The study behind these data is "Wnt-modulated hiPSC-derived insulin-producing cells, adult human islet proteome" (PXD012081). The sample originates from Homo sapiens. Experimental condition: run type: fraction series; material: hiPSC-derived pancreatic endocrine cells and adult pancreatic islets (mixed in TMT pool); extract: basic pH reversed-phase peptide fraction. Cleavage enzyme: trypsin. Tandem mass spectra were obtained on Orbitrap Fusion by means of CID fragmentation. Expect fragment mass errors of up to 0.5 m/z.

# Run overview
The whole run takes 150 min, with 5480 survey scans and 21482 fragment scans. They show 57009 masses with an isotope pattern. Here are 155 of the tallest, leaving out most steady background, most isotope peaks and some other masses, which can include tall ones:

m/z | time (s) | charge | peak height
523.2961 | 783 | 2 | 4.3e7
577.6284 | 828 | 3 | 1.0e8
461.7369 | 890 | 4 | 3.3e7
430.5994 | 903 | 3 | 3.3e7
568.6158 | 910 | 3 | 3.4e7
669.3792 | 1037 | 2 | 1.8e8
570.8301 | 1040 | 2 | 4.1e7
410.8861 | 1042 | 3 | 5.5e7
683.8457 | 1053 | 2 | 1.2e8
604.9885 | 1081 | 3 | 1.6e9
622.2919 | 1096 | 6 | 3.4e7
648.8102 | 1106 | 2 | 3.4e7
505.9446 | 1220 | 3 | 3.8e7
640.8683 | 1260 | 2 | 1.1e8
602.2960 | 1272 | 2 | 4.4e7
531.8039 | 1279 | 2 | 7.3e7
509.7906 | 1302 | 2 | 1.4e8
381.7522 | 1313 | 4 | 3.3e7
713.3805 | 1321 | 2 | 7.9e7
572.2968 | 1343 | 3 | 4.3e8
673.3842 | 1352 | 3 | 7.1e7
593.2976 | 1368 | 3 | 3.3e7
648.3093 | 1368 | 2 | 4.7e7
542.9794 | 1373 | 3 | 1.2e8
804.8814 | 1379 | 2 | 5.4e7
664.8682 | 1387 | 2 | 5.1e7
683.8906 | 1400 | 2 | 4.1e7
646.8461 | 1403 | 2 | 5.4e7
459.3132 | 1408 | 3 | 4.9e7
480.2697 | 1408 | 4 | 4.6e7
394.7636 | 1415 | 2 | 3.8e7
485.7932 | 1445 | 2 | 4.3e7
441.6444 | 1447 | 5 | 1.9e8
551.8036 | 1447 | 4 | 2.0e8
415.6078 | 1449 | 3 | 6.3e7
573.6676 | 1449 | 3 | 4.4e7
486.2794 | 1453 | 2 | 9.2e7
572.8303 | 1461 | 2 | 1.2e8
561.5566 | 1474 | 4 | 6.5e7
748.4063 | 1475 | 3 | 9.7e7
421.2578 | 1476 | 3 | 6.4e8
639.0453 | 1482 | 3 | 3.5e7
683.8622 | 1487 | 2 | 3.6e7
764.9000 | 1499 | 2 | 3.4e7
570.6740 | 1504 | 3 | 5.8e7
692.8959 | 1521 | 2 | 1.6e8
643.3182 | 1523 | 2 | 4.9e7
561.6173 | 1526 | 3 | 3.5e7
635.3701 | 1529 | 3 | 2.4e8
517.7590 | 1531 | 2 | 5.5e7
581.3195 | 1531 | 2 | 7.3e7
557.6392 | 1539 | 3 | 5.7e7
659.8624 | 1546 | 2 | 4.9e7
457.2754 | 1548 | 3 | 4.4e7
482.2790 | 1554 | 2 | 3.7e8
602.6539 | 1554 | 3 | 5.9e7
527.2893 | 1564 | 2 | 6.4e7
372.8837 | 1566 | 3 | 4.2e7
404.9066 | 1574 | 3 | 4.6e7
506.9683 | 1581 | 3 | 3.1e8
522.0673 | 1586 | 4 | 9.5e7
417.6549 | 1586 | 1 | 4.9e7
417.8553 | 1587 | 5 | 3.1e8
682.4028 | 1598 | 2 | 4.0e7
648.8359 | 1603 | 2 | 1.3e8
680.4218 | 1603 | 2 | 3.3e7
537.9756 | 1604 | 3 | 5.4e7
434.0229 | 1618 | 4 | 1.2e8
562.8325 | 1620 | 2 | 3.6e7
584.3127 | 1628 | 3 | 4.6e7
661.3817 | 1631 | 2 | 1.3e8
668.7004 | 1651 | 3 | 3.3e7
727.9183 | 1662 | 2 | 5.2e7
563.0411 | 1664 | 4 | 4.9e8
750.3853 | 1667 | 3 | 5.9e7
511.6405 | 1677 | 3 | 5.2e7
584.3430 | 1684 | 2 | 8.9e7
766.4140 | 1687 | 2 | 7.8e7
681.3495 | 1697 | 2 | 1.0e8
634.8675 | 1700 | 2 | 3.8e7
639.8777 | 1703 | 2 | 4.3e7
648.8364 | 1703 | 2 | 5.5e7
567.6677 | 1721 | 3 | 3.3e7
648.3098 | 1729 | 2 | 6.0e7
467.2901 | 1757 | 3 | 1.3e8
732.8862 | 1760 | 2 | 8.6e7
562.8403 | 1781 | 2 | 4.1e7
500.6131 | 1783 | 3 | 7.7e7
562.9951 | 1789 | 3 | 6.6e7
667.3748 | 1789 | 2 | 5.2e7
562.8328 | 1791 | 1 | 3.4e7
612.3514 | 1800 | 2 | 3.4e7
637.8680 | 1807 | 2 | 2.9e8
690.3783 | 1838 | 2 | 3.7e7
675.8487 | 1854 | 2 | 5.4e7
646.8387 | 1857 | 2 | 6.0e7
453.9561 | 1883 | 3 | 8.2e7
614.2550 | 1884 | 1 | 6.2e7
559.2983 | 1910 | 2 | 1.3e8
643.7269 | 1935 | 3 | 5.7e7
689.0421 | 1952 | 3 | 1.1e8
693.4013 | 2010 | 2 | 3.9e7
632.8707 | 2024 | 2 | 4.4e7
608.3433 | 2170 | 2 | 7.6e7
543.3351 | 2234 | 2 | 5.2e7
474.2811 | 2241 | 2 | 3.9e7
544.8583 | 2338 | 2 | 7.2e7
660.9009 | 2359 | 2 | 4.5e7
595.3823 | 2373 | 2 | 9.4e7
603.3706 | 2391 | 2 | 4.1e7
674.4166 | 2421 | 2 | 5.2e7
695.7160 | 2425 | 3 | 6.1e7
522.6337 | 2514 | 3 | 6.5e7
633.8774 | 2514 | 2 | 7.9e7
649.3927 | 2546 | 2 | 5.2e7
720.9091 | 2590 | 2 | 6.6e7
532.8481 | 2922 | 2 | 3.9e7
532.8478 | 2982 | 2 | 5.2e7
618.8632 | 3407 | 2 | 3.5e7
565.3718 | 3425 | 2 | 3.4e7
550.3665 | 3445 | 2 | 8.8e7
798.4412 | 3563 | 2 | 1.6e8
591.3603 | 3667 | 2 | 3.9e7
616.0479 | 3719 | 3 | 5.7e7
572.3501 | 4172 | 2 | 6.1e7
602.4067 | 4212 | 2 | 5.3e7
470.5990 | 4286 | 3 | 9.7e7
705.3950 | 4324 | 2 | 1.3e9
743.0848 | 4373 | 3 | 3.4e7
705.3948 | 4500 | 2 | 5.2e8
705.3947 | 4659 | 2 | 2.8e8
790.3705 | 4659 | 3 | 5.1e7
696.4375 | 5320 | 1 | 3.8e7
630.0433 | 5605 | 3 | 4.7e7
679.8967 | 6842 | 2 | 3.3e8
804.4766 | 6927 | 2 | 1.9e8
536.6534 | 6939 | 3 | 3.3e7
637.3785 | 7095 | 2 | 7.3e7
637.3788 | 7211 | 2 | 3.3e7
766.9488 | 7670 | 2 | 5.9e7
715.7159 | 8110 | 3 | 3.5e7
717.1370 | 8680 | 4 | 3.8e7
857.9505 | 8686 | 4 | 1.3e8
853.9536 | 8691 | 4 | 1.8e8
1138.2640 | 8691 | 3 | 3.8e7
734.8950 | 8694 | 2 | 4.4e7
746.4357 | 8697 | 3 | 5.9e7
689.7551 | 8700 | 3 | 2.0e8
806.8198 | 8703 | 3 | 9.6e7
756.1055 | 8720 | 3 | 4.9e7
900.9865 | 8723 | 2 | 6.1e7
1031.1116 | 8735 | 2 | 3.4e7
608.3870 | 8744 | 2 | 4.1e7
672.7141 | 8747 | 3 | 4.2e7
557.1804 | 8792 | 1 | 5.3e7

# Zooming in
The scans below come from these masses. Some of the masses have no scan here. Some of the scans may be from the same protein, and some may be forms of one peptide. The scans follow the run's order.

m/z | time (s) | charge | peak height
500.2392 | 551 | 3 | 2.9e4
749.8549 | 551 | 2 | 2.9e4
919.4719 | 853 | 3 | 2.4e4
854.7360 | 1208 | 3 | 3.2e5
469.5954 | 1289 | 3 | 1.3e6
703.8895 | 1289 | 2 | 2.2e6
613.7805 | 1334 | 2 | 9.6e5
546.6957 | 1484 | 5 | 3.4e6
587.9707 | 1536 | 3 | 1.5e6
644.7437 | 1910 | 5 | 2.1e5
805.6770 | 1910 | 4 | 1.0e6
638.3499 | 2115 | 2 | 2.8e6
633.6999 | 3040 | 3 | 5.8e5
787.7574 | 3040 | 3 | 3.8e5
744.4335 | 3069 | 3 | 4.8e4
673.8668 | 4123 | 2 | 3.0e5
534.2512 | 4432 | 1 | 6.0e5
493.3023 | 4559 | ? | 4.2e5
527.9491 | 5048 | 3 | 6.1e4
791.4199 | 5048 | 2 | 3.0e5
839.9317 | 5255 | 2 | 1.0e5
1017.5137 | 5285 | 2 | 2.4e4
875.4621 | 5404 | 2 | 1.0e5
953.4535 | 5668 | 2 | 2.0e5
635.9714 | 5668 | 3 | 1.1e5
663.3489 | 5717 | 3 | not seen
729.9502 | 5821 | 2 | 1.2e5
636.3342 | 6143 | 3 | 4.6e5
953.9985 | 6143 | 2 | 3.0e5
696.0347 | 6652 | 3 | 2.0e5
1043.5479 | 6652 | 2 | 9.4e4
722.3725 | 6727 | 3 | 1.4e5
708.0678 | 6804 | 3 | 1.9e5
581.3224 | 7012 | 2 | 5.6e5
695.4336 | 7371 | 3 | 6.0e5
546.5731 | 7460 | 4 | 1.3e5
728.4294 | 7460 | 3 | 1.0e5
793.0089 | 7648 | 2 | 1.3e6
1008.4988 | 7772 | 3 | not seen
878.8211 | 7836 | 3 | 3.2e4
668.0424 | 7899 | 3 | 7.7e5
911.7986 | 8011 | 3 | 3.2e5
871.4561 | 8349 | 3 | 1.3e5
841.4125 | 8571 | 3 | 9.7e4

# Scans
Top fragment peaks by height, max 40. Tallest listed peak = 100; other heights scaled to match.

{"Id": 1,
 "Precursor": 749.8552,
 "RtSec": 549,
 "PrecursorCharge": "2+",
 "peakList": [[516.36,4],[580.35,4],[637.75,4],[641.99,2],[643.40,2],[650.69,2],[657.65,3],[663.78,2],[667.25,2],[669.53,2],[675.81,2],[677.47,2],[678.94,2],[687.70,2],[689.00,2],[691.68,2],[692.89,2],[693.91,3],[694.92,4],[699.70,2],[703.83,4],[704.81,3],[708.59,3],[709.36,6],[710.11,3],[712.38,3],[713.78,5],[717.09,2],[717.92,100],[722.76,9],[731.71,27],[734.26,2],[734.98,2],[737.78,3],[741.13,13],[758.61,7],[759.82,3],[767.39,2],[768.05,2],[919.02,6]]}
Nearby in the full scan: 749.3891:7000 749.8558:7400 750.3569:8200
Assigned peaks: 919.02 = b6
Top hit: (tmt)-DNAC(cam)NDM(ox)GK(tmt)
Assignment confidence: 90%
Protein: Protein C10 (C12orf57, Q99622)

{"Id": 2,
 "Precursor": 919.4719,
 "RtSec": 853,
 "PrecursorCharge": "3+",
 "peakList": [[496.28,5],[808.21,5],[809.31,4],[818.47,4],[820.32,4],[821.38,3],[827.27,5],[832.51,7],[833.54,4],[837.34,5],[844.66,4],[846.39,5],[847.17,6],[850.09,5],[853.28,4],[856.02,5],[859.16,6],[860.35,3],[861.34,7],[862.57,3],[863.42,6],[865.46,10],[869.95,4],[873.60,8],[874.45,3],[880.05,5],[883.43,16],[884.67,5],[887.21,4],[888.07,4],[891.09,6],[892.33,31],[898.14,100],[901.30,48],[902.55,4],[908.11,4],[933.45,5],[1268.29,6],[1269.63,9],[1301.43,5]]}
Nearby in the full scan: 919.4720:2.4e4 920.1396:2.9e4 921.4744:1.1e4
Assigned peaks: 873.60 = b5-NH3, 883.43 = b13++ or y11++, 874.45 = b5-NH3 13C
Top hit: (tmt)-RM(ox)QNDTAENETTEK(tmt)EEK(tmt)
Assignment confidence: 60%
Protein: Caldesmon (CALD1, Q05682), if the peptide is right

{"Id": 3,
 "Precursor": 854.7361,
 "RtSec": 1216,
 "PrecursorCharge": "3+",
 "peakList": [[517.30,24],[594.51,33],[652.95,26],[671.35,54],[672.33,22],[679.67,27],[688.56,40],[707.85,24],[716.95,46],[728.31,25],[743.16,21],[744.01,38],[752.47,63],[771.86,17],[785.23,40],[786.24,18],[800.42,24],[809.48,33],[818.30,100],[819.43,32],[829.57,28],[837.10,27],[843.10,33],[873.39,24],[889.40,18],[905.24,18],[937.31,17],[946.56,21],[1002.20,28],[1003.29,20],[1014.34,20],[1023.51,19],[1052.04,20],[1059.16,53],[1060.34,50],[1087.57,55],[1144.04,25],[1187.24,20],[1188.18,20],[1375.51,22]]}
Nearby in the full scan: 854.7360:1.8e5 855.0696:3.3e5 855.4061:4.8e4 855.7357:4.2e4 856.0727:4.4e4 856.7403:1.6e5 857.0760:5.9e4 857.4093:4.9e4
Assigned peaks: 517.30 = y5, 671.35 = y7 +PG, 728.31 = y8 +G, 785.23 = y9 +G, 1002.20 = y11 +GC(cam), 1059.16 = y12 +G, 1187.24 = y14 +GA, 594.51 = y14++, 744.01 = y19++, 829.57 = y22++ +GGG, 873.39 = y23++ +S, 818.30 = b8, 905.24 = b9 +S, 652.95 = b16++, 1375.51 = b17 +A, 688.56 = b17++, 716.95 = b18++ +G, 752.47 = b19++ +A, 809.48 = b21++ +GG, 889.40 = b22++ +C(cam), 946.56 = b24++ +GG, 1023.51 = b26++ +PG, 1052.04 = b27++ +G, 1087.57 = b28++ +A, 1144.04 = b29++ +L, 707.85 = b18-H2O++, 771.86 = b20-H2O++, 937.31 = b24-H2O++, 1014.34 = b26-H2O++, 672.33 = y7 13C, 786.24 = y9 13C, 819.43 = b8 13C, 1003.29 = y11 13C
Top hit: (tmt)-SGGGGSSVSGGGGGGGAGAGGC(cam)GGPGGALTR
Assignment confidence: 90%
Protein: MPN domain-containing protein (MPND, Q8N594)

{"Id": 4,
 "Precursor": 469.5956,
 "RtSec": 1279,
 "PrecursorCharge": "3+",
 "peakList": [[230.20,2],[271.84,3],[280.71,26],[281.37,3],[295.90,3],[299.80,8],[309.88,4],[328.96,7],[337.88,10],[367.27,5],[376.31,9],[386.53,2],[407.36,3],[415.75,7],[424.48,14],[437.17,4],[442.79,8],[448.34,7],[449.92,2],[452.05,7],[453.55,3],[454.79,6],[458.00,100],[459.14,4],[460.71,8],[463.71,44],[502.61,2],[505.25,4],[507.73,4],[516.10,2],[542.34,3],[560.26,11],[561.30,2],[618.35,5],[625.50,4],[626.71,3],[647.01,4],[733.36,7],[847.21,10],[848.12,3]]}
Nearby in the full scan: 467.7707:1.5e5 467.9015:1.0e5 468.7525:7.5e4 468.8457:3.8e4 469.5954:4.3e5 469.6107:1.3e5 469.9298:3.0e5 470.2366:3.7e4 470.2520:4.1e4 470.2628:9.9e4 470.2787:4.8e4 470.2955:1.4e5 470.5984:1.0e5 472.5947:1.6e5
Assigned peaks: 376.31 = y1 +K(tmt), 560.26 = y3 +PS, 280.71 = y3++, 337.88 = y4++ +N, 505.25 = b2 +(tmt)-M(ox)Q, 618.35 = b3 +L, 733.36 = b4 +D, 367.27 = b4++, 424.48 = b5++ +N, 542.34 = y3-H2O, 442.79 = y6-H2O++, 561.30 = y3 13C
Top hit: (tmt)-M(ox)QLDNPSK(tmt)
Assignment confidence: 99%
Protein: Acetyl-CoA carboxylase 1 (ACACA, Q13085)

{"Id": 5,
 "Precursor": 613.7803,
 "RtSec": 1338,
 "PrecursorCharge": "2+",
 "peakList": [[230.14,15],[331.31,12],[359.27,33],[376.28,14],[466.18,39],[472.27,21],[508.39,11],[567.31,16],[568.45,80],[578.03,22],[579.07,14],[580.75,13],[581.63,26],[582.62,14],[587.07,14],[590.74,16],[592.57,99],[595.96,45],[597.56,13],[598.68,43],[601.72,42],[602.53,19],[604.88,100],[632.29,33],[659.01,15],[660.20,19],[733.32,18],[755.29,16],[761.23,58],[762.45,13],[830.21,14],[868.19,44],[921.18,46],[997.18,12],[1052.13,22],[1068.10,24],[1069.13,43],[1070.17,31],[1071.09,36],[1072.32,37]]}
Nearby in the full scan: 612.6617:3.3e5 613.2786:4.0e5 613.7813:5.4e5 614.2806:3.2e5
Assigned peaks: 466.18 = y3 +C(cam)MR, 755.29 = y5 +C(cam)E, 868.19 = y6 +L, 359.27 = b1 +(tmt)-E, 472.27 = b2 +L, 632.29 = b3 +C(cam), 761.23 = b4 +E, 921.18 = b5 +C(cam), 331.31 = a1, 733.32 = a4, 604.88 = precursor-H2O++
Top hit: (tmt)-ELC(cam)EC(cam)MR
Assignment confidence: 99%
Protein: Lysine-specific demethylase 2A (KDM2A, Q9Y2K7)

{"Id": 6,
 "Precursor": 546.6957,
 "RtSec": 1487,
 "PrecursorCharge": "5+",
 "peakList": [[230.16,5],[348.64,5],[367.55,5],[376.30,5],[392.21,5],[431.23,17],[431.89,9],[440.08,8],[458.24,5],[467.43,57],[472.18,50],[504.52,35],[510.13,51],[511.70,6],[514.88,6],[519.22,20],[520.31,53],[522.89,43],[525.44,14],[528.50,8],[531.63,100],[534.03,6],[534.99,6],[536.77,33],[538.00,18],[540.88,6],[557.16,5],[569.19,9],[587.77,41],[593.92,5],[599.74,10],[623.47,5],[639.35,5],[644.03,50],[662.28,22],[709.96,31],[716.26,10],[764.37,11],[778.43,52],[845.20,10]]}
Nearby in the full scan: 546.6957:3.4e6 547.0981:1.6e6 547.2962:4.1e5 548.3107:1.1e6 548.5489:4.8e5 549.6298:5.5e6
Assigned peaks: 376.30 = y1 +K(tmt), 431.89 = y3++ +EK(tmt), 467.43 = y4++ +A, 587.77 = y6++ +LQ, 534.03 = y9+++ +C(cam)QH, 458.24 = b2 +(tmt)-VE, 716.26 = b4 +EE, 845.20 = b5 +E, 709.96 = b9++, 778.43 = b10++ +H, 519.22 = b10+++, 599.74 = b12+++ +LQ, 569.19 = b3-H2O
Top hit: (tmt)-VEEEEERC(cam)QHLQAEK(tmt)K(tmt)
Assignment confidence: 99%
Protein: Myosin-9 (MYH9, P35579)

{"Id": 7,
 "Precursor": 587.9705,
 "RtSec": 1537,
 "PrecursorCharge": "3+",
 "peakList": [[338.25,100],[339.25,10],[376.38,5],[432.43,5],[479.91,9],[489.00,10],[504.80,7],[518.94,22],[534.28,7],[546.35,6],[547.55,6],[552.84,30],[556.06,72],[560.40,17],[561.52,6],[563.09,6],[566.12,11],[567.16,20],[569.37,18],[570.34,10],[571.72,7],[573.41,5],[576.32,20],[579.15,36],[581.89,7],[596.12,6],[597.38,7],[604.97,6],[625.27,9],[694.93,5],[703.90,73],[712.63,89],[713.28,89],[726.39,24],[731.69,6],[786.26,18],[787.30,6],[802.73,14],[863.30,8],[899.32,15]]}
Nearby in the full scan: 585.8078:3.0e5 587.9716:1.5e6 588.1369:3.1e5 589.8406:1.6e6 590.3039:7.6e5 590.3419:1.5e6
Assigned peaks: 338.25 = y2 +YR, 625.27 = y5 +ATD, 726.39 = y6 +T, 863.30 = y7 +H, 432.43 = y7++, 489.00 = y8++ +L, 786.26 = b6, 899.32 = b7 +L, 518.94 = b8++ +H, 569.37 = b9++ +T, 604.97 = b10++ +A, 713.28 = b12++ +TD, 479.91 = y8-H2O++, 703.90 = b12-H2O++, 560.40 = b4 or b9-H2O++, 787.30 = b6 13C
Top hit: (tmt)-GTATPELHTATDYR
Assignment confidence: 99%
Protein: A-kinase anchor protein 13 (AKAP13, Q12802)

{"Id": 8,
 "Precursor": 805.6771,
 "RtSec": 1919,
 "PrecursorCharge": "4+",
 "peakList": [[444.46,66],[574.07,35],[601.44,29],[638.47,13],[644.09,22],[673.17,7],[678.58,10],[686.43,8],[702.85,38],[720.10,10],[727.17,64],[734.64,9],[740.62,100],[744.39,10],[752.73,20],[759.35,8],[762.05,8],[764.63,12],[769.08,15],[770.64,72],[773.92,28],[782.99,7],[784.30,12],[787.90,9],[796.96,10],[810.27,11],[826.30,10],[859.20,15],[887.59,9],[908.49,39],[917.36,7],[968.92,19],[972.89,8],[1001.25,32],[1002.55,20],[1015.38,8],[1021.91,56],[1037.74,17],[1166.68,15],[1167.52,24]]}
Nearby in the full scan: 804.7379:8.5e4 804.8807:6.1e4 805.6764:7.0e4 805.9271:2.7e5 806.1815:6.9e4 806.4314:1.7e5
Assigned peaks: 673.17 = y4, 744.39 = y5 +A, 859.20 = y13++, 908.49 = y14++ +V, 972.89 = y15++ +E, 1037.74 = y16++ +E, 1167.52 = y19++ +GSD, 887.59 = b5, 444.46 = b5++, 574.07 = b8++ +GSD, 638.47 = b9++ +E, 702.85 = b10++ +E, 752.73 = b11++ +V, 810.27 = b12++ +D, 678.58 = b14+++ +GK(tmt), 740.62 = b16+++ +AD, 826.30 = b19+++ +GAE, 968.92 = b21+++ +AK(tmt), 1001.25 = y8 or b22+++
Top hit: (tmt)-K(tmt)GAGDGSDEEVDGK(tmt)ADGAEAK(tmt)PAE
Assignment confidence: 99%
Protein: Myosin-9 (MYH9, P35579)

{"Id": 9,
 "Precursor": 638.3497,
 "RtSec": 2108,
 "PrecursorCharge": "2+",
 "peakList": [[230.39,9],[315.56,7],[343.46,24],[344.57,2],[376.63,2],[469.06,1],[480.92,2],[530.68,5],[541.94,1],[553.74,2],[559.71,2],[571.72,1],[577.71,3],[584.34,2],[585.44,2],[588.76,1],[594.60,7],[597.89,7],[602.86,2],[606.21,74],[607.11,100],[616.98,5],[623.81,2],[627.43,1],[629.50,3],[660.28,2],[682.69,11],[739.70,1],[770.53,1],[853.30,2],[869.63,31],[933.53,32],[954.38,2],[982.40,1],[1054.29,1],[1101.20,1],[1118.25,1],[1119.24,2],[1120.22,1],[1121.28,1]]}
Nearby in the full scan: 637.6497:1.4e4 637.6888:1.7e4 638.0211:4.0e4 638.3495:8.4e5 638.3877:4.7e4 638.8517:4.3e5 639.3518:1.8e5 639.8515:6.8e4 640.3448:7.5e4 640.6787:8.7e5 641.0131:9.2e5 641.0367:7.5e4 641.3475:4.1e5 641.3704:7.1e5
Assigned peaks: 594.60 = y5, 933.53 = y8 +PLE, 343.46 = b1 +(tmt)-L, 553.74 = b3 +PL, 682.69 = b4 +E, 315.56 = a1, 629.50 = precursor-H2O++
Top hit: (tmt)-LPLEGNTM(ox)R
Assignment confidence: 99%
Protein: Nidogen-1 (NID1, P14543)

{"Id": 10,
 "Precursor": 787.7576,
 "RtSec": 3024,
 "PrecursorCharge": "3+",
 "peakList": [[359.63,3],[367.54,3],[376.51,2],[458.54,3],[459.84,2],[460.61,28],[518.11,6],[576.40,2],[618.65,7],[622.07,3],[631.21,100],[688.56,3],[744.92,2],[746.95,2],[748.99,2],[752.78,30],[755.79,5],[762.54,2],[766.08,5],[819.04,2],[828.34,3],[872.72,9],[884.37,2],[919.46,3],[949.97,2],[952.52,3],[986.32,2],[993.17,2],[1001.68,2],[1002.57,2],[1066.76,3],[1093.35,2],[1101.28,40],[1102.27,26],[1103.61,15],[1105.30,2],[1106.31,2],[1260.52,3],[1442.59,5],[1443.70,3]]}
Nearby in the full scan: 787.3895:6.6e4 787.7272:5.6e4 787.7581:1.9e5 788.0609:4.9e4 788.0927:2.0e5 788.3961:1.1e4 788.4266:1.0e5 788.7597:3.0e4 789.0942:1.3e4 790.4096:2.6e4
Assigned peaks: 919.46 = y4, 460.61 = y4++, 1260.52 = y7 +PED, 631.21 = y7++, 688.56 = y8++ +D, 744.92 = y9++ +I, 872.72 = y12++ +PSA, 952.52 = y13++ +C(cam), 986.32 = b7, 1101.28 = b8 +D, 1442.59 = b11 +PED, 1102.27 = b8 13C, 1443.70 = b11 13C
Top hit: (tmt)-EVC(cam)PSAIDPEDGEK(tmt)K(tmt)
Assignment confidence: 99%
Protein: Autophagy protein 5 (ATG5, Q9H1Y0)

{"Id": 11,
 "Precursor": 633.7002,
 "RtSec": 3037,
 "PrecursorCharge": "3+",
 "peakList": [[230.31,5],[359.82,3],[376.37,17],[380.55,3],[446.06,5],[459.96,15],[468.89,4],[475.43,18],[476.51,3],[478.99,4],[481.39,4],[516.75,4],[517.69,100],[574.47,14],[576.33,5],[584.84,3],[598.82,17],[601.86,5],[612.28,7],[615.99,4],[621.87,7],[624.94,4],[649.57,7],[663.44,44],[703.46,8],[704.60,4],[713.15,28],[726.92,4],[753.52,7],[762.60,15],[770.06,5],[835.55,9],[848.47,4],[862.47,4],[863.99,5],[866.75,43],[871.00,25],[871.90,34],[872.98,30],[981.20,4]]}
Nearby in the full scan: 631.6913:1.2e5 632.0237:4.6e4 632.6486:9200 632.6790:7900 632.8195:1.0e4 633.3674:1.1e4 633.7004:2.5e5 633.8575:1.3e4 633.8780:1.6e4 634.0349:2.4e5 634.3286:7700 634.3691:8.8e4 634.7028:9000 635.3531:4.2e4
Assigned peaks: 376.37 = y1 +K(tmt), 475.43 = y2 +V, 574.47 = y3 +V, 703.46 = y4 +E, 866.75 = y5 +Y, 770.06 = y9++, 359.82 = b2++ +(tmt)-MK(tmt), 459.96 = b4++ +AE, 517.69 = b5++ +D, 598.82 = b6++ +Y, 663.44 = b7++ +E, 713.15 = b8++ +V, 762.60 = b9++ +V, 753.52 = b9-H2O++, 476.51 = y2 13C, 704.60 = y4 13C
Top hit: (tmt)-MK(tmt)AEDYEVVK(tmt)
Assignment confidence: 99%
Protein: Rho-associated protein kinase 1 (ROCK1, Q13464)

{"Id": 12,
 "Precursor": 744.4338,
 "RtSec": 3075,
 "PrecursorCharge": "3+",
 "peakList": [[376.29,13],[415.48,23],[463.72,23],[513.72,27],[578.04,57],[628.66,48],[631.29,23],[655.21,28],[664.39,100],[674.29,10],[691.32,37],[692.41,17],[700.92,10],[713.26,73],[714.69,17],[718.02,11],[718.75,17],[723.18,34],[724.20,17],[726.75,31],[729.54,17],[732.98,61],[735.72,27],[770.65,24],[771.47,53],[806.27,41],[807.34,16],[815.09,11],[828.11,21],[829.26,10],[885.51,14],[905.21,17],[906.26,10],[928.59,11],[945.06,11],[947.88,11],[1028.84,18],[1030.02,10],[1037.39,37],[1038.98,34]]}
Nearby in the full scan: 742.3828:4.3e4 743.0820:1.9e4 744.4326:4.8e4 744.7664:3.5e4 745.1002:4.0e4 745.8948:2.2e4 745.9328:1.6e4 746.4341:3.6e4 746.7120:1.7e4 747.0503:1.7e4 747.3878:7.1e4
Assigned peaks: 376.29 = y1 +K(tmt), 691.32 = y4 +NNS, 806.27 = y5 +D, 905.21 = y6 +V, 945.06 = y13++, 415.48 = b3++ +(tmt)-LK(tmt)E, 463.72 = b4++ +P, 578.04 = b6++ +VE, 628.66 = b7++ +T, 664.39 = b8++ +A, 713.26 = b9++ +V, 828.11 = b11++ +DN, 928.59 = b13++ +NS, 674.29 = y4-NH3, 692.41 = y4 13C, 807.34 = y5 13C, 906.26 = y6 13C
Top hit: (tmt)-LK(tmt)EPVETAVDNNSK(tmt)
Assignment confidence: 99%
Protein: Anamorsin (CIAPIN1, Q6FI81)

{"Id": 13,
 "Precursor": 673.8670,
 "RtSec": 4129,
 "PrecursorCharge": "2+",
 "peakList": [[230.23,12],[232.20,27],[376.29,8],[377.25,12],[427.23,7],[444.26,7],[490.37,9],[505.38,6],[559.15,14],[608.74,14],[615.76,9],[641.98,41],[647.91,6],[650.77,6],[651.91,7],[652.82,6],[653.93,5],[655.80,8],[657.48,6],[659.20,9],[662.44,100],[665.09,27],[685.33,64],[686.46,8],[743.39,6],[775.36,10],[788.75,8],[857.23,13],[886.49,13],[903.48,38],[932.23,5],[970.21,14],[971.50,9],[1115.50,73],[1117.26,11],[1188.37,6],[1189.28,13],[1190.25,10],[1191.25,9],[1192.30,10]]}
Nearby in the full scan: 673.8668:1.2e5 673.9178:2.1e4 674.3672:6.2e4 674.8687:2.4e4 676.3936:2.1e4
Assigned peaks: 232.20 = y2 +GR, 444.26 = y4 +PD, 685.33 = y6 +LQ, 857.23 = y8 +GD, 377.25 = b1 +(tmt)-F, 490.37 = b2 +L, 662.44 = b4 +GD, 775.36 = b5 +L, 903.48 = b6 +Q, 1115.50 = b8 +PD, 427.23 = y4-NH3, 886.49 = b6-NH3, 665.09 = precursor-H2O++, 686.46 = y6 13C
Top hit: (tmt)-FLGDLQPDGR
Assignment confidence: 99%
Protein: MPN domain-containing protein (MPND, Q8N594)

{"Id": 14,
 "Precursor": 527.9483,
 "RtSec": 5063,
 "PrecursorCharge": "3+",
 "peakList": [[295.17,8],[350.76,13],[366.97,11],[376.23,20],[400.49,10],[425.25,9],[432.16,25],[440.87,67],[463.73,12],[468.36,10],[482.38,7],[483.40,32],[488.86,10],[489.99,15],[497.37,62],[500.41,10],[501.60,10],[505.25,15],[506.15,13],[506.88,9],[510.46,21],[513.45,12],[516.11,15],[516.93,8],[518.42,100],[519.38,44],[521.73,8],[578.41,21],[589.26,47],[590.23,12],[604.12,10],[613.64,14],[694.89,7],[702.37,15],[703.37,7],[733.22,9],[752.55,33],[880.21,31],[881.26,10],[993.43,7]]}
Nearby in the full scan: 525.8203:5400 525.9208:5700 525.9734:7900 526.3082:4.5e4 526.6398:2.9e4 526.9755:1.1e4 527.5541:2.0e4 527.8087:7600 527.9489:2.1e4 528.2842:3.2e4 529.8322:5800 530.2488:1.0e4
Assigned peaks: 518.42 = y4, 589.26 = y5 +A, 295.17 = y5++, 702.37 = y6 +I, 425.25 = y7++ +M(ox), 604.12 = b3 +(tmt)-FLN, 733.22 = b4 +E, 880.21 = b5 +M(ox), 440.87 = b5++, 993.43 = b6 +I, 497.37 = b6++, 489.99 = y8++ or b2, 519.38 = y4 13C, 590.23 = y5 13C, 703.37 = y6 13C, 881.26 = b5 13C
Top hit: (tmt)-FLNEM(ox)IAPVM(ox)R
Assignment confidence: 99%
Protein: Prenylcysteine oxidase 1 (PCYOX1, Q9UHG3)

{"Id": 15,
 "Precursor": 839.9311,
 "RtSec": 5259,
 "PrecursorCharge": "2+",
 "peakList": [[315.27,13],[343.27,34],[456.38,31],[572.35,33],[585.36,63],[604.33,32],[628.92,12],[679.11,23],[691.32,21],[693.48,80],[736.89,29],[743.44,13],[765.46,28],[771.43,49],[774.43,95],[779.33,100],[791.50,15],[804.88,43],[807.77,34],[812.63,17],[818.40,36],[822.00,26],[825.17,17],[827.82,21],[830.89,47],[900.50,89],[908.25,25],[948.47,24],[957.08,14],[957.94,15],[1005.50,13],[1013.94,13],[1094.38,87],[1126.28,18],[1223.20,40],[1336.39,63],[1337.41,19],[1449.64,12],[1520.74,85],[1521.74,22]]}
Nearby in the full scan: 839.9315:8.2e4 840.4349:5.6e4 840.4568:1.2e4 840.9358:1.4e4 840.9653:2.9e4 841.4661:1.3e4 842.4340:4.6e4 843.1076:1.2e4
Assigned peaks: 779.33 = y7, 908.25 = y8 +E, 1094.38 = y10 +GE, 1223.20 = y11 +E, 1336.39 = y12 +L, 343.27 = b1 +(tmt)-L, 456.38 = b2 +L, 585.36 = b3 +E, 771.43 = b5 +GE, 900.50 = b6 +E, 572.35 = b8++ +SR, 628.92 = b9++ +L, 693.48 = b10++ +E, 736.89 = b11++ +S, 765.46 = b12++ +G, 315.27 = a1, 743.44 = a5, 830.89 = precursor-H2O++, 1337.41 = y12 13C
Top hit: (tmt)-LLEGEESRLESGM
Assignment confidence: 99%
Protein: Keratin, type II cytoskeletal 8 (KRT8, P05787) (or a close relative)

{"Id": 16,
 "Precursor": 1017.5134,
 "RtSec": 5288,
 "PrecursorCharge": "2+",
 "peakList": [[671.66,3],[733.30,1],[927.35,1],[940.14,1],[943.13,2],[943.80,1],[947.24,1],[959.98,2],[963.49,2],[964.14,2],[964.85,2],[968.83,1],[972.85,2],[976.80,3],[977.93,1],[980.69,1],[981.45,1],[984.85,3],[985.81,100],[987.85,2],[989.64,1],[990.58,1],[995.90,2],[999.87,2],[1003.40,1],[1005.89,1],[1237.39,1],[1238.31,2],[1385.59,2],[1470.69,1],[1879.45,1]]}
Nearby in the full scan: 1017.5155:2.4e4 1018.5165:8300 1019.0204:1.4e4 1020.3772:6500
Assigned peaks: -
Top hit: (tmt)-C(cam)M(ox)LFSSGTVQLTTTSR
Assignment confidence: 60%
Protein: PHD finger protein 6 (PHF6, Q8IWS0), if the peptide is right

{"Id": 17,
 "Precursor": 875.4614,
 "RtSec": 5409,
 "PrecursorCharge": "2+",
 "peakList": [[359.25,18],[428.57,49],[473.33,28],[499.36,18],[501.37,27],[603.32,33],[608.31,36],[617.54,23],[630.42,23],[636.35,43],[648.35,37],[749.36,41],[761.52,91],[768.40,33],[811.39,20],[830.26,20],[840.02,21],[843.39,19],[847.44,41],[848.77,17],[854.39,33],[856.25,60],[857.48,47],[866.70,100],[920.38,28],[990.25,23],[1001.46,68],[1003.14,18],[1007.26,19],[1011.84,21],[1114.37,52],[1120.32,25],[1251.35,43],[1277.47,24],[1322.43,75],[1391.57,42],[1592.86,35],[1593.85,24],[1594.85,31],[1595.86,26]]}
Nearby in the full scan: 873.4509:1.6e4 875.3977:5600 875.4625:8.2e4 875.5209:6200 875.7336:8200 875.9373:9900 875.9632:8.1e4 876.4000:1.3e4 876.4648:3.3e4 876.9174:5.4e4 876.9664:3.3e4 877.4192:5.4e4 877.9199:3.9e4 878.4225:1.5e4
Assigned peaks: 499.36 = y5, 830.26 = y8 +SLM, 1001.46 = y10 +GN, 501.37 = y10++, 1114.37 = y11 +L, 1277.47 = y12 +Y, 1391.57 = y13 +N, 359.25 = b1 +(tmt)-E, 473.33 = b2 +N, 636.35 = b3 +Y, 749.36 = b4 +L, 920.38 = b6 +GN, 1007.26 = b7 +S, 1120.32 = b8 +L, 1251.35 = b9 +M, 1322.43 = b10 +A, 990.25 = b7-NH3, 608.31 = a3, 630.42 = y6 or y12-H2O++, 866.70 = precursor-H2O++
Top hit: (tmt)-ENYLGNSLMAPVGR
Assignment confidence: 99%
Protein: Multiple myeloma tumor-associated protein 2 (MMTAG2, Q9BU76)

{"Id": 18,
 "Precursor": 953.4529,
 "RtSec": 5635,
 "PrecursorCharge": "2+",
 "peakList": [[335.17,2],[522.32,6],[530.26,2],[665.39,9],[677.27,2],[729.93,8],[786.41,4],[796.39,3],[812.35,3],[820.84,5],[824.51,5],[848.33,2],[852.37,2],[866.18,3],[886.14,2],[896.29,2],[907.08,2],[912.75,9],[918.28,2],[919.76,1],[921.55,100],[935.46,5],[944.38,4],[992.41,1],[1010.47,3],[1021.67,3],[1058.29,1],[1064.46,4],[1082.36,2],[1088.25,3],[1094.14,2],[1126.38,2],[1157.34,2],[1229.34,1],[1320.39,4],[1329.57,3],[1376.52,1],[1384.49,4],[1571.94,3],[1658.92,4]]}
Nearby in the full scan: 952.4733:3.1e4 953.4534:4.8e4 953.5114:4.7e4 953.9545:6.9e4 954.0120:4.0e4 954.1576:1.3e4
Assigned peaks: 522.32 = y4, 848.33 = y7 +PND, 935.46 = y8 +S, 530.26 = b3 +(tmt)-NGE, 824.51 = b5 +FF, 1384.49 = b10, 1064.46 = y9-H2O, 796.39 = a5, 944.38 = precursor-H2O++
Top hit: (tmt)-NGEFFM(ox)SPNDFVTR
Assignment confidence: 90%
Protein: Electrogenic aspartate/glutamate antiporter SLC25A13, mitochondrial (SLC25A13, Q9UJS0)

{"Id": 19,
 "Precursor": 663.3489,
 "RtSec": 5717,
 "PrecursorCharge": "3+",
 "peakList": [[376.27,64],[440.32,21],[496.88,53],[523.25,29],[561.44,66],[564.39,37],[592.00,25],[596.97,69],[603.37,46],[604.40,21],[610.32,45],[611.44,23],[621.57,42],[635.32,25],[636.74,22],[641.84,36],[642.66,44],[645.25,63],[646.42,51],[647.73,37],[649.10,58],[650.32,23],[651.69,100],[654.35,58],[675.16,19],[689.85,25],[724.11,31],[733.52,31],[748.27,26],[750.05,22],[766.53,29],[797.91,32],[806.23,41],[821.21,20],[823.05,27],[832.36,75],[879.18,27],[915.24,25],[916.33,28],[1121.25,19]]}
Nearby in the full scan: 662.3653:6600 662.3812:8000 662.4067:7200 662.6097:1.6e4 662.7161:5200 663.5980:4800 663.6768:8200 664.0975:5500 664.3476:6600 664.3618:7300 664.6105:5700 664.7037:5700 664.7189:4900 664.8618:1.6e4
Assigned peaks: 376.27 = y1 +K(tmt), 523.25 = y2 +M(ox), 610.32 = y3 +S, 748.27 = b4, 879.18 = b5 +M, 440.32 = b5++, 496.88 = b6++ +L, 561.44 = b7++ +E, 596.97 = b8++ +A, 689.85 = b10++ +EG, 733.52 = b11++ +S, 611.44 = y3 13C
Top hit: (tmt)-YNLQMLEAEGSM(ox)K(tmt)
Assignment confidence: 99%
Protein: FAD synthase (FLAD1, Q8NFF5)

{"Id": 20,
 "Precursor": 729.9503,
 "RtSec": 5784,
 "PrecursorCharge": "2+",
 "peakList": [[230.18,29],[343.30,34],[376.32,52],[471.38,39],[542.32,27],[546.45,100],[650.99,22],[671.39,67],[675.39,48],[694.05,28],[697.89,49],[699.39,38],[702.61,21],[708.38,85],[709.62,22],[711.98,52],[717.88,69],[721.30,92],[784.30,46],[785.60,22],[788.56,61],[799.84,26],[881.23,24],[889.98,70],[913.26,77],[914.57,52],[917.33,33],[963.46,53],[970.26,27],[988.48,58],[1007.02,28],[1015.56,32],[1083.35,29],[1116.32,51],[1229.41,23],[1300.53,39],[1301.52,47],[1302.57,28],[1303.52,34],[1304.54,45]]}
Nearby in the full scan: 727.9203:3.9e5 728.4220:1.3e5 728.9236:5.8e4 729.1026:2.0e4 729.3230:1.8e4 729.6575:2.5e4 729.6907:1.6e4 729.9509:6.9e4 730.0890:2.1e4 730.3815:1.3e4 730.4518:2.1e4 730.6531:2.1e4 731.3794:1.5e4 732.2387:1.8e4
Assigned peaks: 376.32 = y1 +K(tmt), 546.45 = y3 +GL, 675.39 = y4 +E, 788.56 = y5 +I, 917.33 = y6 +E, 988.48 = y7 +A, 343.30 = b1 +(tmt)-L, 471.38 = b2 +Q, 542.32 = b3 +A, 671.39 = b4 +E, 784.30 = b5 +I, 1083.35 = b8 +EGL, 721.30 = precursor-H2O++
Top hit: (tmt)-LQAEIEGLK(tmt)
Assignment confidence: 99%
Protein: Keratin, type II cytoskeletal 8 (KRT8, P05787) (or a close relative)

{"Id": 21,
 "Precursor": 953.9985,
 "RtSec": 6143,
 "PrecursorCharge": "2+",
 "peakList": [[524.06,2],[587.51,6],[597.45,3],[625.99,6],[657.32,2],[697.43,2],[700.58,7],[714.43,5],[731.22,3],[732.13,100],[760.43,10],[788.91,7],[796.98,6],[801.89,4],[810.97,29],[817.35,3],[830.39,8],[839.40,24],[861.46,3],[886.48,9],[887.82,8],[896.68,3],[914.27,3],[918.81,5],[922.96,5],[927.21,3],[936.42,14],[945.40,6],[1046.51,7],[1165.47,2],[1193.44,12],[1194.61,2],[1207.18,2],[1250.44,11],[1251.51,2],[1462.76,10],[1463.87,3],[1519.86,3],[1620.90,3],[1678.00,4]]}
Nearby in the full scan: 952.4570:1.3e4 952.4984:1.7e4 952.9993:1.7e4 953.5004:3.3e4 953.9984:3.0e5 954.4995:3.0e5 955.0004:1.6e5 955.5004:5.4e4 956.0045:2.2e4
Assigned peaks: 657.32 = y7, 714.43 = y8 +G, 861.46 = y9 +F, 587.51 = b1 +(tmt)-K(tmt), 700.58 = b2 +I, 886.48 = b3 +W, 1046.51 = b4 +C(cam), 1193.44 = b5 +F, 1250.44 = b6 +G, 1462.76 = b8 +PD, 732.13 = b8++, 1519.86 = b9 +G, 760.43 = b9++, 1620.90 = b10 +T, 810.97 = b10++, 1678.00 = b11 +G, 839.40 = b11++, 697.43 = y8-NH3, 1194.61 = b5 13C, 1251.51 = b6 13C, 1463.87 = b8 13C
Top hit: (tmt)-K(tmt)IWC(cam)FGPDGTGPN
Assignment confidence: 99%
Protein: Elongation factor 2 (EEF2, P13639)

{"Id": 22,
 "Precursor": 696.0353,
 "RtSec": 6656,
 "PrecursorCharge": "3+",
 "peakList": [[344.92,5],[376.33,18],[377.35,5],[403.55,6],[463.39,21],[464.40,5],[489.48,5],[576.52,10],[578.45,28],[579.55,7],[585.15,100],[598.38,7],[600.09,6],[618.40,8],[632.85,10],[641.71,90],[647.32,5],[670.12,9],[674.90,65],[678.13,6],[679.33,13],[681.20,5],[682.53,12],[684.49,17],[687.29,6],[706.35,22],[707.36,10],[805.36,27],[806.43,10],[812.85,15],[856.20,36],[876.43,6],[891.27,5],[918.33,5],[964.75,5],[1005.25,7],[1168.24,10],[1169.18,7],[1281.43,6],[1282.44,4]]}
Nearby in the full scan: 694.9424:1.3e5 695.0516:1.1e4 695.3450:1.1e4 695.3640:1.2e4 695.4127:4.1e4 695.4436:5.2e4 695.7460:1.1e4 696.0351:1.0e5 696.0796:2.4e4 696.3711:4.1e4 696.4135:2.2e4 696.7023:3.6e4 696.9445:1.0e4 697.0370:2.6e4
Assigned peaks: 376.33 = y1 +K(tmt), 463.39 = y2 +S, 578.45 = y3 +D, 706.35 = y4 +Q, 805.36 = y5 +V, 918.33 = y6 +I, 598.38 = y8++ +NY, 891.27 = b6, 585.15 = b8++ +NY, 1281.43 = b9 +I, 641.71 = b9++, 812.85 = b12++ +VQD, 856.20 = b13++ +S, 876.43 = y13-H2O++, 489.48 = a3, 377.35 = y1 13C, 464.40 = y2 13C, 579.55 = y3 13C, 707.36 = y4 13C, 806.43 = y5 13C, 1282.44 = b9 13C
Top hit: (tmt)-SLSDC(cam)VNYIVQDSK(tmt)
Assignment confidence: 99%
Protein: Inhibitor of nuclear factor kappa-B kinase subunit alpha (CHUK, O15111)

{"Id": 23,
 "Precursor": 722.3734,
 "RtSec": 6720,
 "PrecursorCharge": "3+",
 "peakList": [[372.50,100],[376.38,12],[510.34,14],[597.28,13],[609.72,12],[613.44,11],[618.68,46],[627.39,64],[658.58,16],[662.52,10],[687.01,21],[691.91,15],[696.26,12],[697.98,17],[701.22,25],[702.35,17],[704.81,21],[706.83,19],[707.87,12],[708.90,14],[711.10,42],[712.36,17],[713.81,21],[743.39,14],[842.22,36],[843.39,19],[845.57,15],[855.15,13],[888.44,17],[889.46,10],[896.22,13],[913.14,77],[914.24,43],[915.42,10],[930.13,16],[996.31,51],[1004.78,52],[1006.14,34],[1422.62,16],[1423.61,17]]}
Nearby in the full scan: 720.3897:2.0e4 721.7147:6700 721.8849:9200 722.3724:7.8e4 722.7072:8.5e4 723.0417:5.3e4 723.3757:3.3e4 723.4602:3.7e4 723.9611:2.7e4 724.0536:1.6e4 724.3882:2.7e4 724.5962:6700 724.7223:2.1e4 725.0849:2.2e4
Assigned peaks: 743.39 = y6, 372.50 = y6++, 662.52 = y12++, 888.44 = y16++, 711.10 = b4, 842.22 = b5 +M, 913.14 = b6 +A, 1422.62 = b11, 996.31 = b16++, 843.39 = b5 13C, 914.24 = b6 13C, 1423.61 = b11 13C
Top hit: (tmt)-C(cam)SSFMAPPVTDLGELRR
Assignment confidence: 90%
Protein: Oxygen-dependent coproporphyrinogen-III oxidase, mitochondrial (CPOX, P36551)

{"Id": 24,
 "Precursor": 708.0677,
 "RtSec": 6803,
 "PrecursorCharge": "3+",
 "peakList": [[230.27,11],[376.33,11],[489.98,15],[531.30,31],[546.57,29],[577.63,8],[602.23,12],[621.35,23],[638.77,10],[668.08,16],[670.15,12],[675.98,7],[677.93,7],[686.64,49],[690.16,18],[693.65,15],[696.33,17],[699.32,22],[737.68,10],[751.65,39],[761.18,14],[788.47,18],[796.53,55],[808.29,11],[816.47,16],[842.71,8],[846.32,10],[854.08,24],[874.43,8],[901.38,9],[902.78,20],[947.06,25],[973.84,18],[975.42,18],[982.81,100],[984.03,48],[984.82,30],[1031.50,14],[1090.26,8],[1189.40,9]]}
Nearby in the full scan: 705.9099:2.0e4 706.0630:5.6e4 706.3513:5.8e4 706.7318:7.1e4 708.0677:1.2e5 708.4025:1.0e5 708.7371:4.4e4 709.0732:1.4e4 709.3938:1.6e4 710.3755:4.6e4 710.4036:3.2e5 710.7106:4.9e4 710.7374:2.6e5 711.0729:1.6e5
Assigned peaks: 376.33 = y1 +K(tmt), 621.35 = y4 +GTS, 489.98 = y5++ +K(tmt), 546.57 = y6++ +L, 668.08 = y8++ +NE, 761.18 = y9++ +W, 796.53 = y10++ +A, 854.08 = y11++ +D, 531.30 = b2 +(tmt)-WD, 602.23 = b3 +A, 788.47 = b4 +W, 1031.50 = b6 +NE, 751.65 = b8++ +LK(tmt)
Top hit: (tmt)-WDAWNELK(tmt)GTSK(tmt)
Assignment confidence: 99%
Protein: Acyl-CoA-binding protein (DBI, P07108)

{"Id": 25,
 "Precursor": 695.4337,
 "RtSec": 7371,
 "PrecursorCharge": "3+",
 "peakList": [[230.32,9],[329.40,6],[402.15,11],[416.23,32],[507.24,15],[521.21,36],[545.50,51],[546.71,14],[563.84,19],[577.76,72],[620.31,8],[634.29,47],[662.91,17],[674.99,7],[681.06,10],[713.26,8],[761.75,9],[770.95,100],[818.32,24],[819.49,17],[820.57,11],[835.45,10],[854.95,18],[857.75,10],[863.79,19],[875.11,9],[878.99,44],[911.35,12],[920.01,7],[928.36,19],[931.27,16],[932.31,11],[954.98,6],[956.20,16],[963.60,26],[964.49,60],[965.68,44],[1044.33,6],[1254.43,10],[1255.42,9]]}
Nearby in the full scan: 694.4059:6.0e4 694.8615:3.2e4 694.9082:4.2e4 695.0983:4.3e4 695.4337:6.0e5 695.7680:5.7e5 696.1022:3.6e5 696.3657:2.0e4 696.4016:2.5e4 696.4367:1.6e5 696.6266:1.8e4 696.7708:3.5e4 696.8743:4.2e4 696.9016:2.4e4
Assigned peaks: 545.50 = y5, 818.32 = y8 +GTD, 931.27 = y9 +I, 1044.33 = y10 +L, 1254.43 = y12 +PL, 835.45 = y14++ +GK(tmt), 878.99 = y15++ +S, 329.40 = b1 +(tmt)-V, 416.23 = b2 +S, 521.21 = b6++, 577.76 = b7++ +L, 634.29 = b8++ +I, 662.91 = b9++ +G, 713.26 = b10++ +T, 770.95 = b11++ +D, 863.79 = b13++ +VS, 920.01 = b14++ +L, 854.95 = b13-NH3++ or b13-H2O++, 911.35 = b14-H2O++ or b14-NH3++, 819.49 = y8 13C, 932.31 = y9 13C, 1255.42 = y12 13C
Top hit: (tmt)-VSGK(tmt)PLLIGTDVSLAR
Assignment confidence: 99%
Protein: DDB1- and CUL4-associated factor 1 (DCAF1, Q9Y4B6)

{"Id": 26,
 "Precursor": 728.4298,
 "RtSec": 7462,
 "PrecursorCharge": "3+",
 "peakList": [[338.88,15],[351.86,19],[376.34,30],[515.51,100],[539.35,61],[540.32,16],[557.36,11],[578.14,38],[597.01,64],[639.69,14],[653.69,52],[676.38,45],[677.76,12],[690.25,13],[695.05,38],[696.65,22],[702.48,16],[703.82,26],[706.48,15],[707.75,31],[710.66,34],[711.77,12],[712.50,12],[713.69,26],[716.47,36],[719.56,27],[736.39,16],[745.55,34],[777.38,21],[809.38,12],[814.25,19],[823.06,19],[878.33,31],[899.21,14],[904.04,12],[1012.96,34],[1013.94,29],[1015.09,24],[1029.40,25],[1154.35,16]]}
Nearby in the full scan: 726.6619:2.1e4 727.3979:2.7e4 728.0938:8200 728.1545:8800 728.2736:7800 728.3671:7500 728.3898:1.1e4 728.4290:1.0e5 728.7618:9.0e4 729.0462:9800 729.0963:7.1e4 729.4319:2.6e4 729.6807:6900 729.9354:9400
Assigned peaks: 376.34 = y1 +K(tmt), 539.35 = y2 +Y, 676.38 = y3 +H, 338.88 = y3++, 777.38 = y4 +T, 878.33 = y5 +T, 578.14 = y7++ +YI, 702.48 = b2 +(tmt)-K(tmt)D, 351.86 = b2++, 515.51 = b5++ +LVD, 597.01 = b6++ +Y, 653.69 = b7++ +I, 703.82 = b8++ +T, 823.06 = b10++ +TH, 695.05 = b8-H2O++, 745.55 = b9-H2O++, 540.32 = y2 13C
Top hit: (tmt)-K(tmt)DLVDYITTHYK(tmt)
Assignment confidence: 99%
Protein: Mitochondrial-processing peptidase subunit beta (PMPCB, O75439)

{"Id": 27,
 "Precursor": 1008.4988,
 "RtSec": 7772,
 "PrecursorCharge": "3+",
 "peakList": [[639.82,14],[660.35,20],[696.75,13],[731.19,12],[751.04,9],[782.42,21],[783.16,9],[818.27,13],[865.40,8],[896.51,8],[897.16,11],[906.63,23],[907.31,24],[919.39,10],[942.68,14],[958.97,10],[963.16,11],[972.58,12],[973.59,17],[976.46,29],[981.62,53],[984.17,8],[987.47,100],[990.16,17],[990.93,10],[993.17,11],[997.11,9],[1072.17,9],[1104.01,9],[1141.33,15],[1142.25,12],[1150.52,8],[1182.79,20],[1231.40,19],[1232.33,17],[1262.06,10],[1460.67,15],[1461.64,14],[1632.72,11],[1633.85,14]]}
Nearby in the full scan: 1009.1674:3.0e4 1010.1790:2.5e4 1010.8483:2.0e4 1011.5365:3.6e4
Assigned peaks: 660.35 = y5, 731.19 = y6 +A, 818.27 = y7 +S, 1231.40 = y11, 1460.67 = y13 +ND, 1632.72 = y15 +GN(deam), 1141.33 = b8, 639.82 = b9++ +H, 782.42 = b12++ +LGN(deam), 897.16 = b14++ +ND, 1182.79 = b20++, 981.62 = b16-NH3++, 1142.25 = b8 13C, 1232.33 = y11 13C, 1461.64 = y13 13C
Top hit: (tmt)-TM(ox)SIVSYNHLGN(deam)NDGENLSAPLQFR
Assignment confidence: 80%
Protein: Inositol-3-phosphate synthase 1 (ISYNA1, Q9NPH2), if the peptide is right

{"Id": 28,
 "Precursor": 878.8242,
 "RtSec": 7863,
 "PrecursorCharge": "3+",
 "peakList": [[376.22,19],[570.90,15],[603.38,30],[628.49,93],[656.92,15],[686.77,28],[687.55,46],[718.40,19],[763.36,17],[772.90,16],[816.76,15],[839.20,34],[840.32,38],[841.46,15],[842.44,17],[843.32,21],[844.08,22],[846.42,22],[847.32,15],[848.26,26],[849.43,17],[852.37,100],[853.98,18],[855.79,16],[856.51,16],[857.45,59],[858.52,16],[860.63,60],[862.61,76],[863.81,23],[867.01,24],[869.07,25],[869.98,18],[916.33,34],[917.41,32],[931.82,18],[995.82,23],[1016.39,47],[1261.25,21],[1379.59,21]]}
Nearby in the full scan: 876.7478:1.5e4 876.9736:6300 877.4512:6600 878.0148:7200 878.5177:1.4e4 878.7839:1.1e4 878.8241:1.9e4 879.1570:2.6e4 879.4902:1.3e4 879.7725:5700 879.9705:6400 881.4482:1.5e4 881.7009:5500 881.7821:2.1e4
Assigned peaks: 376.22 = y1 +K(tmt), 603.38 = y4 +GLG, 718.40 = y5 +D, 1379.59 = y11, 570.90 = b9++, 628.49 = b10++ +N(deam), 656.92 = b11++ +G, 763.36 = b13++ +VN, 1016.39 = b17++, 856.51 = b6-NH3
Top hit: (tmt)-RSVLTSPVAN(deam)GVNLDYDGLGK(tmt)
Assignment confidence: 70%
Alternatives: (tmt)-R(cit)SVLTSPVANGVNLDYDGLGK(tmt) (confidence 5%)
The peaks do not settle the modification site.
Protein: Lysine-specific demethylase 2A (KDM2A, Q9Y2K7), if the peptide is right

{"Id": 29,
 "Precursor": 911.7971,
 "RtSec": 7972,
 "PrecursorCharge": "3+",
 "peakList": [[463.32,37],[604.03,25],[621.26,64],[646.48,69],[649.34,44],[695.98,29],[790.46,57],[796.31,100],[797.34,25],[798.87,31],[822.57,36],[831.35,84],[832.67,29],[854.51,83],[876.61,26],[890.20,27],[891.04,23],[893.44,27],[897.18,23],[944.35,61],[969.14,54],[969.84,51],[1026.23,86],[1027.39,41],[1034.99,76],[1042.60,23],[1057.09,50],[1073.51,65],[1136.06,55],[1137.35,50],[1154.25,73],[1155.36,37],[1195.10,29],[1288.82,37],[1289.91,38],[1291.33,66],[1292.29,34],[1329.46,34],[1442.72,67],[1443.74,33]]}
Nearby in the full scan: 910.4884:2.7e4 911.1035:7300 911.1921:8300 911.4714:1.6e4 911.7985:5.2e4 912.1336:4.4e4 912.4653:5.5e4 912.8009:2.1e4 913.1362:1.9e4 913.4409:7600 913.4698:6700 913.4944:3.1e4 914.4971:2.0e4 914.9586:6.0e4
Assigned peaks: 463.32 = y2 +SK(tmt), 649.34 = y4 +GE, 796.31 = y5 +F, 1026.23 = y7 +DD, 1154.25 = y8 +Q, 1291.33 = y9 +H, 646.48 = y9++, 1057.09 = y16++, 1195.10 = y18++ +FE, 621.26 = b3 +(tmt)-DFE, 944.35 = b6 +PIL, 1073.51 = b7 +E, 1329.46 = b9 +QQ, 1442.72 = b10 +I, 790.46 = b11++ +H, 854.51 = b12++ +Q, 969.84 = b14++ +DD, 1136.06 = b17++ +FGE, 893.44 = y6-H2O, 831.35 = b5 or y12++, 797.34 = y5 13C, 1027.39 = y7 13C, 1155.36 = y8 13C, 1292.29 = y9 13C, 1443.74 = b10 13C
Top hit: (tmt)-DFEPILEQQIHQDDFGESK(tmt)
Assignment confidence: 99%
Protein: Elongator complex protein 1 (ELP1, O95163)

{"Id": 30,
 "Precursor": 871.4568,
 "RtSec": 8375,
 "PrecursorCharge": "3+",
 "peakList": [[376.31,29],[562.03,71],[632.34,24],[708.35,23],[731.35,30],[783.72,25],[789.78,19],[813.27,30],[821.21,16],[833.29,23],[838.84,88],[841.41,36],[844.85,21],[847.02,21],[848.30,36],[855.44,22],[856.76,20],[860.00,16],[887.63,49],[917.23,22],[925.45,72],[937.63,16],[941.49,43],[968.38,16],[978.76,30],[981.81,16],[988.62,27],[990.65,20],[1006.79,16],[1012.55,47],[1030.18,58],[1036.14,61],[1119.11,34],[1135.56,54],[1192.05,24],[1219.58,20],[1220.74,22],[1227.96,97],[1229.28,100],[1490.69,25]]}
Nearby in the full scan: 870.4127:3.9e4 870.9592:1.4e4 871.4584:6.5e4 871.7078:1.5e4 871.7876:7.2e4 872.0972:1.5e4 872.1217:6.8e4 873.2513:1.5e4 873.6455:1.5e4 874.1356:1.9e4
Assigned peaks: 376.31 = y1 +K(tmt), 562.03 = y5++, 813.27 = y9++, 848.30 = y10++ +A, 941.49 = y11++ +W, 1135.56 = y14++ +C(cam)EV, 632.34 = b3 +(tmt)-IC(cam)E, 731.35 = b4 +V, 988.62 = b6 +WA, 1490.69 = b10, 1119.11 = b14++, 1220.74 = y6-NH3
Top hit: (tmt)-IC(cam)EVWAC(cam)NLDEEMK(tmt)K(tmt)
Assignment confidence: 99%
Protein: CCR4-NOT transcription complex subunit 7 (CNOT7, Q9UIV1)

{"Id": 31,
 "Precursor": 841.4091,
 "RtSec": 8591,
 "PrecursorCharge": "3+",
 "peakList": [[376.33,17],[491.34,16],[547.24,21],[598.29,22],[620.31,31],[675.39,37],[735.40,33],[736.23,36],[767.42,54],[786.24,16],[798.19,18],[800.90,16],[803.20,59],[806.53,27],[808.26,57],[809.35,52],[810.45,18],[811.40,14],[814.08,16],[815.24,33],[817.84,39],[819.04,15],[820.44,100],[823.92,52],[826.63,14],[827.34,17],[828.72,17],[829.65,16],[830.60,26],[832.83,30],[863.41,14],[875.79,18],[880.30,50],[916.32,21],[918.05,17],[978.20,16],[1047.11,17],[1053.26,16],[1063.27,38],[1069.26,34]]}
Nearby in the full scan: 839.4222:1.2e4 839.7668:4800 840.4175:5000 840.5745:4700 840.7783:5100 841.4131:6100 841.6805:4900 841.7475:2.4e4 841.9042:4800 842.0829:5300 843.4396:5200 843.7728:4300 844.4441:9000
Assigned peaks: -
Top hit: none found

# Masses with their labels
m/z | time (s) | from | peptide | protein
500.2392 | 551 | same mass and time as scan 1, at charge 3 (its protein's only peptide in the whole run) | (tmt)-DNAC(cam)NDM(ox)GK(tmt) | C12orf57 (rests on one peptide)
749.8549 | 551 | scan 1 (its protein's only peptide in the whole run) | (tmt)-DNAC(cam)NDM(ox)GK(tmt) | C12orf57 (rests on one peptide)
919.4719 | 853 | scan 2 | (tmt)-RM(ox)QNDTAENETTEK(tmt)EEK(tmt) (uncertain) | CALD1, if the peptide is right
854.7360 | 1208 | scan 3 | (tmt)-SGGGGSSVSGGGGGGGAGAGGC(cam)GGPGGALTR | MPND
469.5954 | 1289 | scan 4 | (tmt)-M(ox)QLDNPSK(tmt) | ACACA
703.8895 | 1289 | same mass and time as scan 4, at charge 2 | (tmt)-M(ox)QLDNPSK(tmt) | ACACA
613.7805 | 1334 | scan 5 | (tmt)-ELC(cam)EC(cam)MR | KDM2A
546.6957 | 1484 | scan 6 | (tmt)-VEEEEERC(cam)QHLQAEK(tmt)K(tmt) | MYH9
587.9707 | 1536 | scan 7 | (tmt)-GTATPELHTATDYR | AKAP13
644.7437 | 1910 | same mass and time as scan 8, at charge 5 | (tmt)-K(tmt)GAGDGSDEEVDGK(tmt)ADGAEAK(tmt)PAE | MYH9
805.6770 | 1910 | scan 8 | (tmt)-K(tmt)GAGDGSDEEVDGK(tmt)ADGAEAK(tmt)PAE | MYH9
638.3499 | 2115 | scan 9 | (tmt)-LPLEGNTM(ox)R | NID1
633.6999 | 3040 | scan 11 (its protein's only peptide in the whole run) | (tmt)-MK(tmt)AEDYEVVK(tmt) | ROCK1 (rests on one peptide)
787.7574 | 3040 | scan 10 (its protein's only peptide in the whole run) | (tmt)-EVC(cam)PSAIDPEDGEK(tmt)K(tmt) | ATG5 (rests on one peptide)
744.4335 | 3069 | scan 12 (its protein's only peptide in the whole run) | (tmt)-LK(tmt)EPVETAVDNNSK(tmt) | CIAPIN1 (rests on one peptide)
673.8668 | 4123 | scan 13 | (tmt)-FLGDLQPDGR | MPND
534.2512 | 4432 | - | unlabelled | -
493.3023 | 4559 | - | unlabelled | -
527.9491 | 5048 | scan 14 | (tmt)-FLNEM(ox)IAPVM(ox)R | PCYOX1
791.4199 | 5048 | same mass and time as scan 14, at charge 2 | (tmt)-FLNEM(ox)IAPVM(ox)R | PCYOX1
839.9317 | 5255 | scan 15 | (tmt)-LLEGEESRLESGM | KRT8 (or a close relative)
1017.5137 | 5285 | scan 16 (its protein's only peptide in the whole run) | (tmt)-C(cam)M(ox)LFSSGTVQLTTTSR (uncertain) | PHF6, if the peptide is right (rests on one peptide)
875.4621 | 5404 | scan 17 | (tmt)-ENYLGNSLMAPVGR | MMTAG2
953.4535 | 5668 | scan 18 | (tmt)-NGEFFM(ox)SPNDFVTR | SLC25A13
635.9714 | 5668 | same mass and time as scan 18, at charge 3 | (tmt)-NGEFFM(ox)SPNDFVTR | SLC25A13
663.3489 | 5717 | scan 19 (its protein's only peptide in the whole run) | (tmt)-YNLQMLEAEGSM(ox)K(tmt) | FLAD1 (rests on one peptide)
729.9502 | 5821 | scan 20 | (tmt)-LQAEIEGLK(tmt) | KRT8 (or a close relative)
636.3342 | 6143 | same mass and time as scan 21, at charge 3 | (tmt)-K(tmt)IWC(cam)FGPDGTGPN | EEF2
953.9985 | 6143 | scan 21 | (tmt)-K(tmt)IWC(cam)FGPDGTGPN | EEF2
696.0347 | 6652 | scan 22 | (tmt)-SLSDC(cam)VNYIVQDSK(tmt) | CHUK
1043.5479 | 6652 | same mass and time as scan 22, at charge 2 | (tmt)-SLSDC(cam)VNYIVQDSK(tmt) | CHUK
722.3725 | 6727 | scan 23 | (tmt)-C(cam)SSFMAPPVTDLGELRR | CPOX
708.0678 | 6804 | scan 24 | (tmt)-WDAWNELK(tmt)GTSK(tmt) | DBI
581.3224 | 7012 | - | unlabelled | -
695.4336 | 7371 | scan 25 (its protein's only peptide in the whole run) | (tmt)-VSGK(tmt)PLLIGTDVSLAR | DCAF1 (rests on one peptide)
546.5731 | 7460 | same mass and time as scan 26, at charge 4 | (tmt)-K(tmt)DLVDYITTHYK(tmt) | PMPCB
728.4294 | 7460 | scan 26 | (tmt)-K(tmt)DLVDYITTHYK(tmt) | PMPCB
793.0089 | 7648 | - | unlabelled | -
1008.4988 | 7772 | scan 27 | (tmt)-TM(ox)SIVSYNHLGN(deam)NDGENLSAPLQFR (uncertain) | ISYNA1, if the peptide is right
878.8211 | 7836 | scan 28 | (tmt)-RSVLTSPVAN(deam)GVNLDYDGLGK(tmt) (uncertain) | KDM2A, if the peptide is right
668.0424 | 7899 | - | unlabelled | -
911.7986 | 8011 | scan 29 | (tmt)-DFEPILEQQIHQDDFGESK(tmt) | ELP1
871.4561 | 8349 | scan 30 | (tmt)-IC(cam)EVWAC(cam)NLDEEMK(tmt)K(tmt) | CNOT7
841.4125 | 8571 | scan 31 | unlabelled | -

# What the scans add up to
- Scans 3 and 13: 2 peptides of MPN domain-containing protein (MPND, Q8N594). These scans cover residues 42-72 and 102-111 of its 471 residues.
- Scans 6 and 8: 2 peptides of Myosin-9 (MYH9, P35579). These scans cover residues 924-939 and 1937-1960 of its 1960 residues.
- Scans 15 and 20: 2 peptides of Keratin, type II cytoskeletal 8 (KRT8, P05787). These scans cover residues 317-325 and 394-406 of its 483 residues.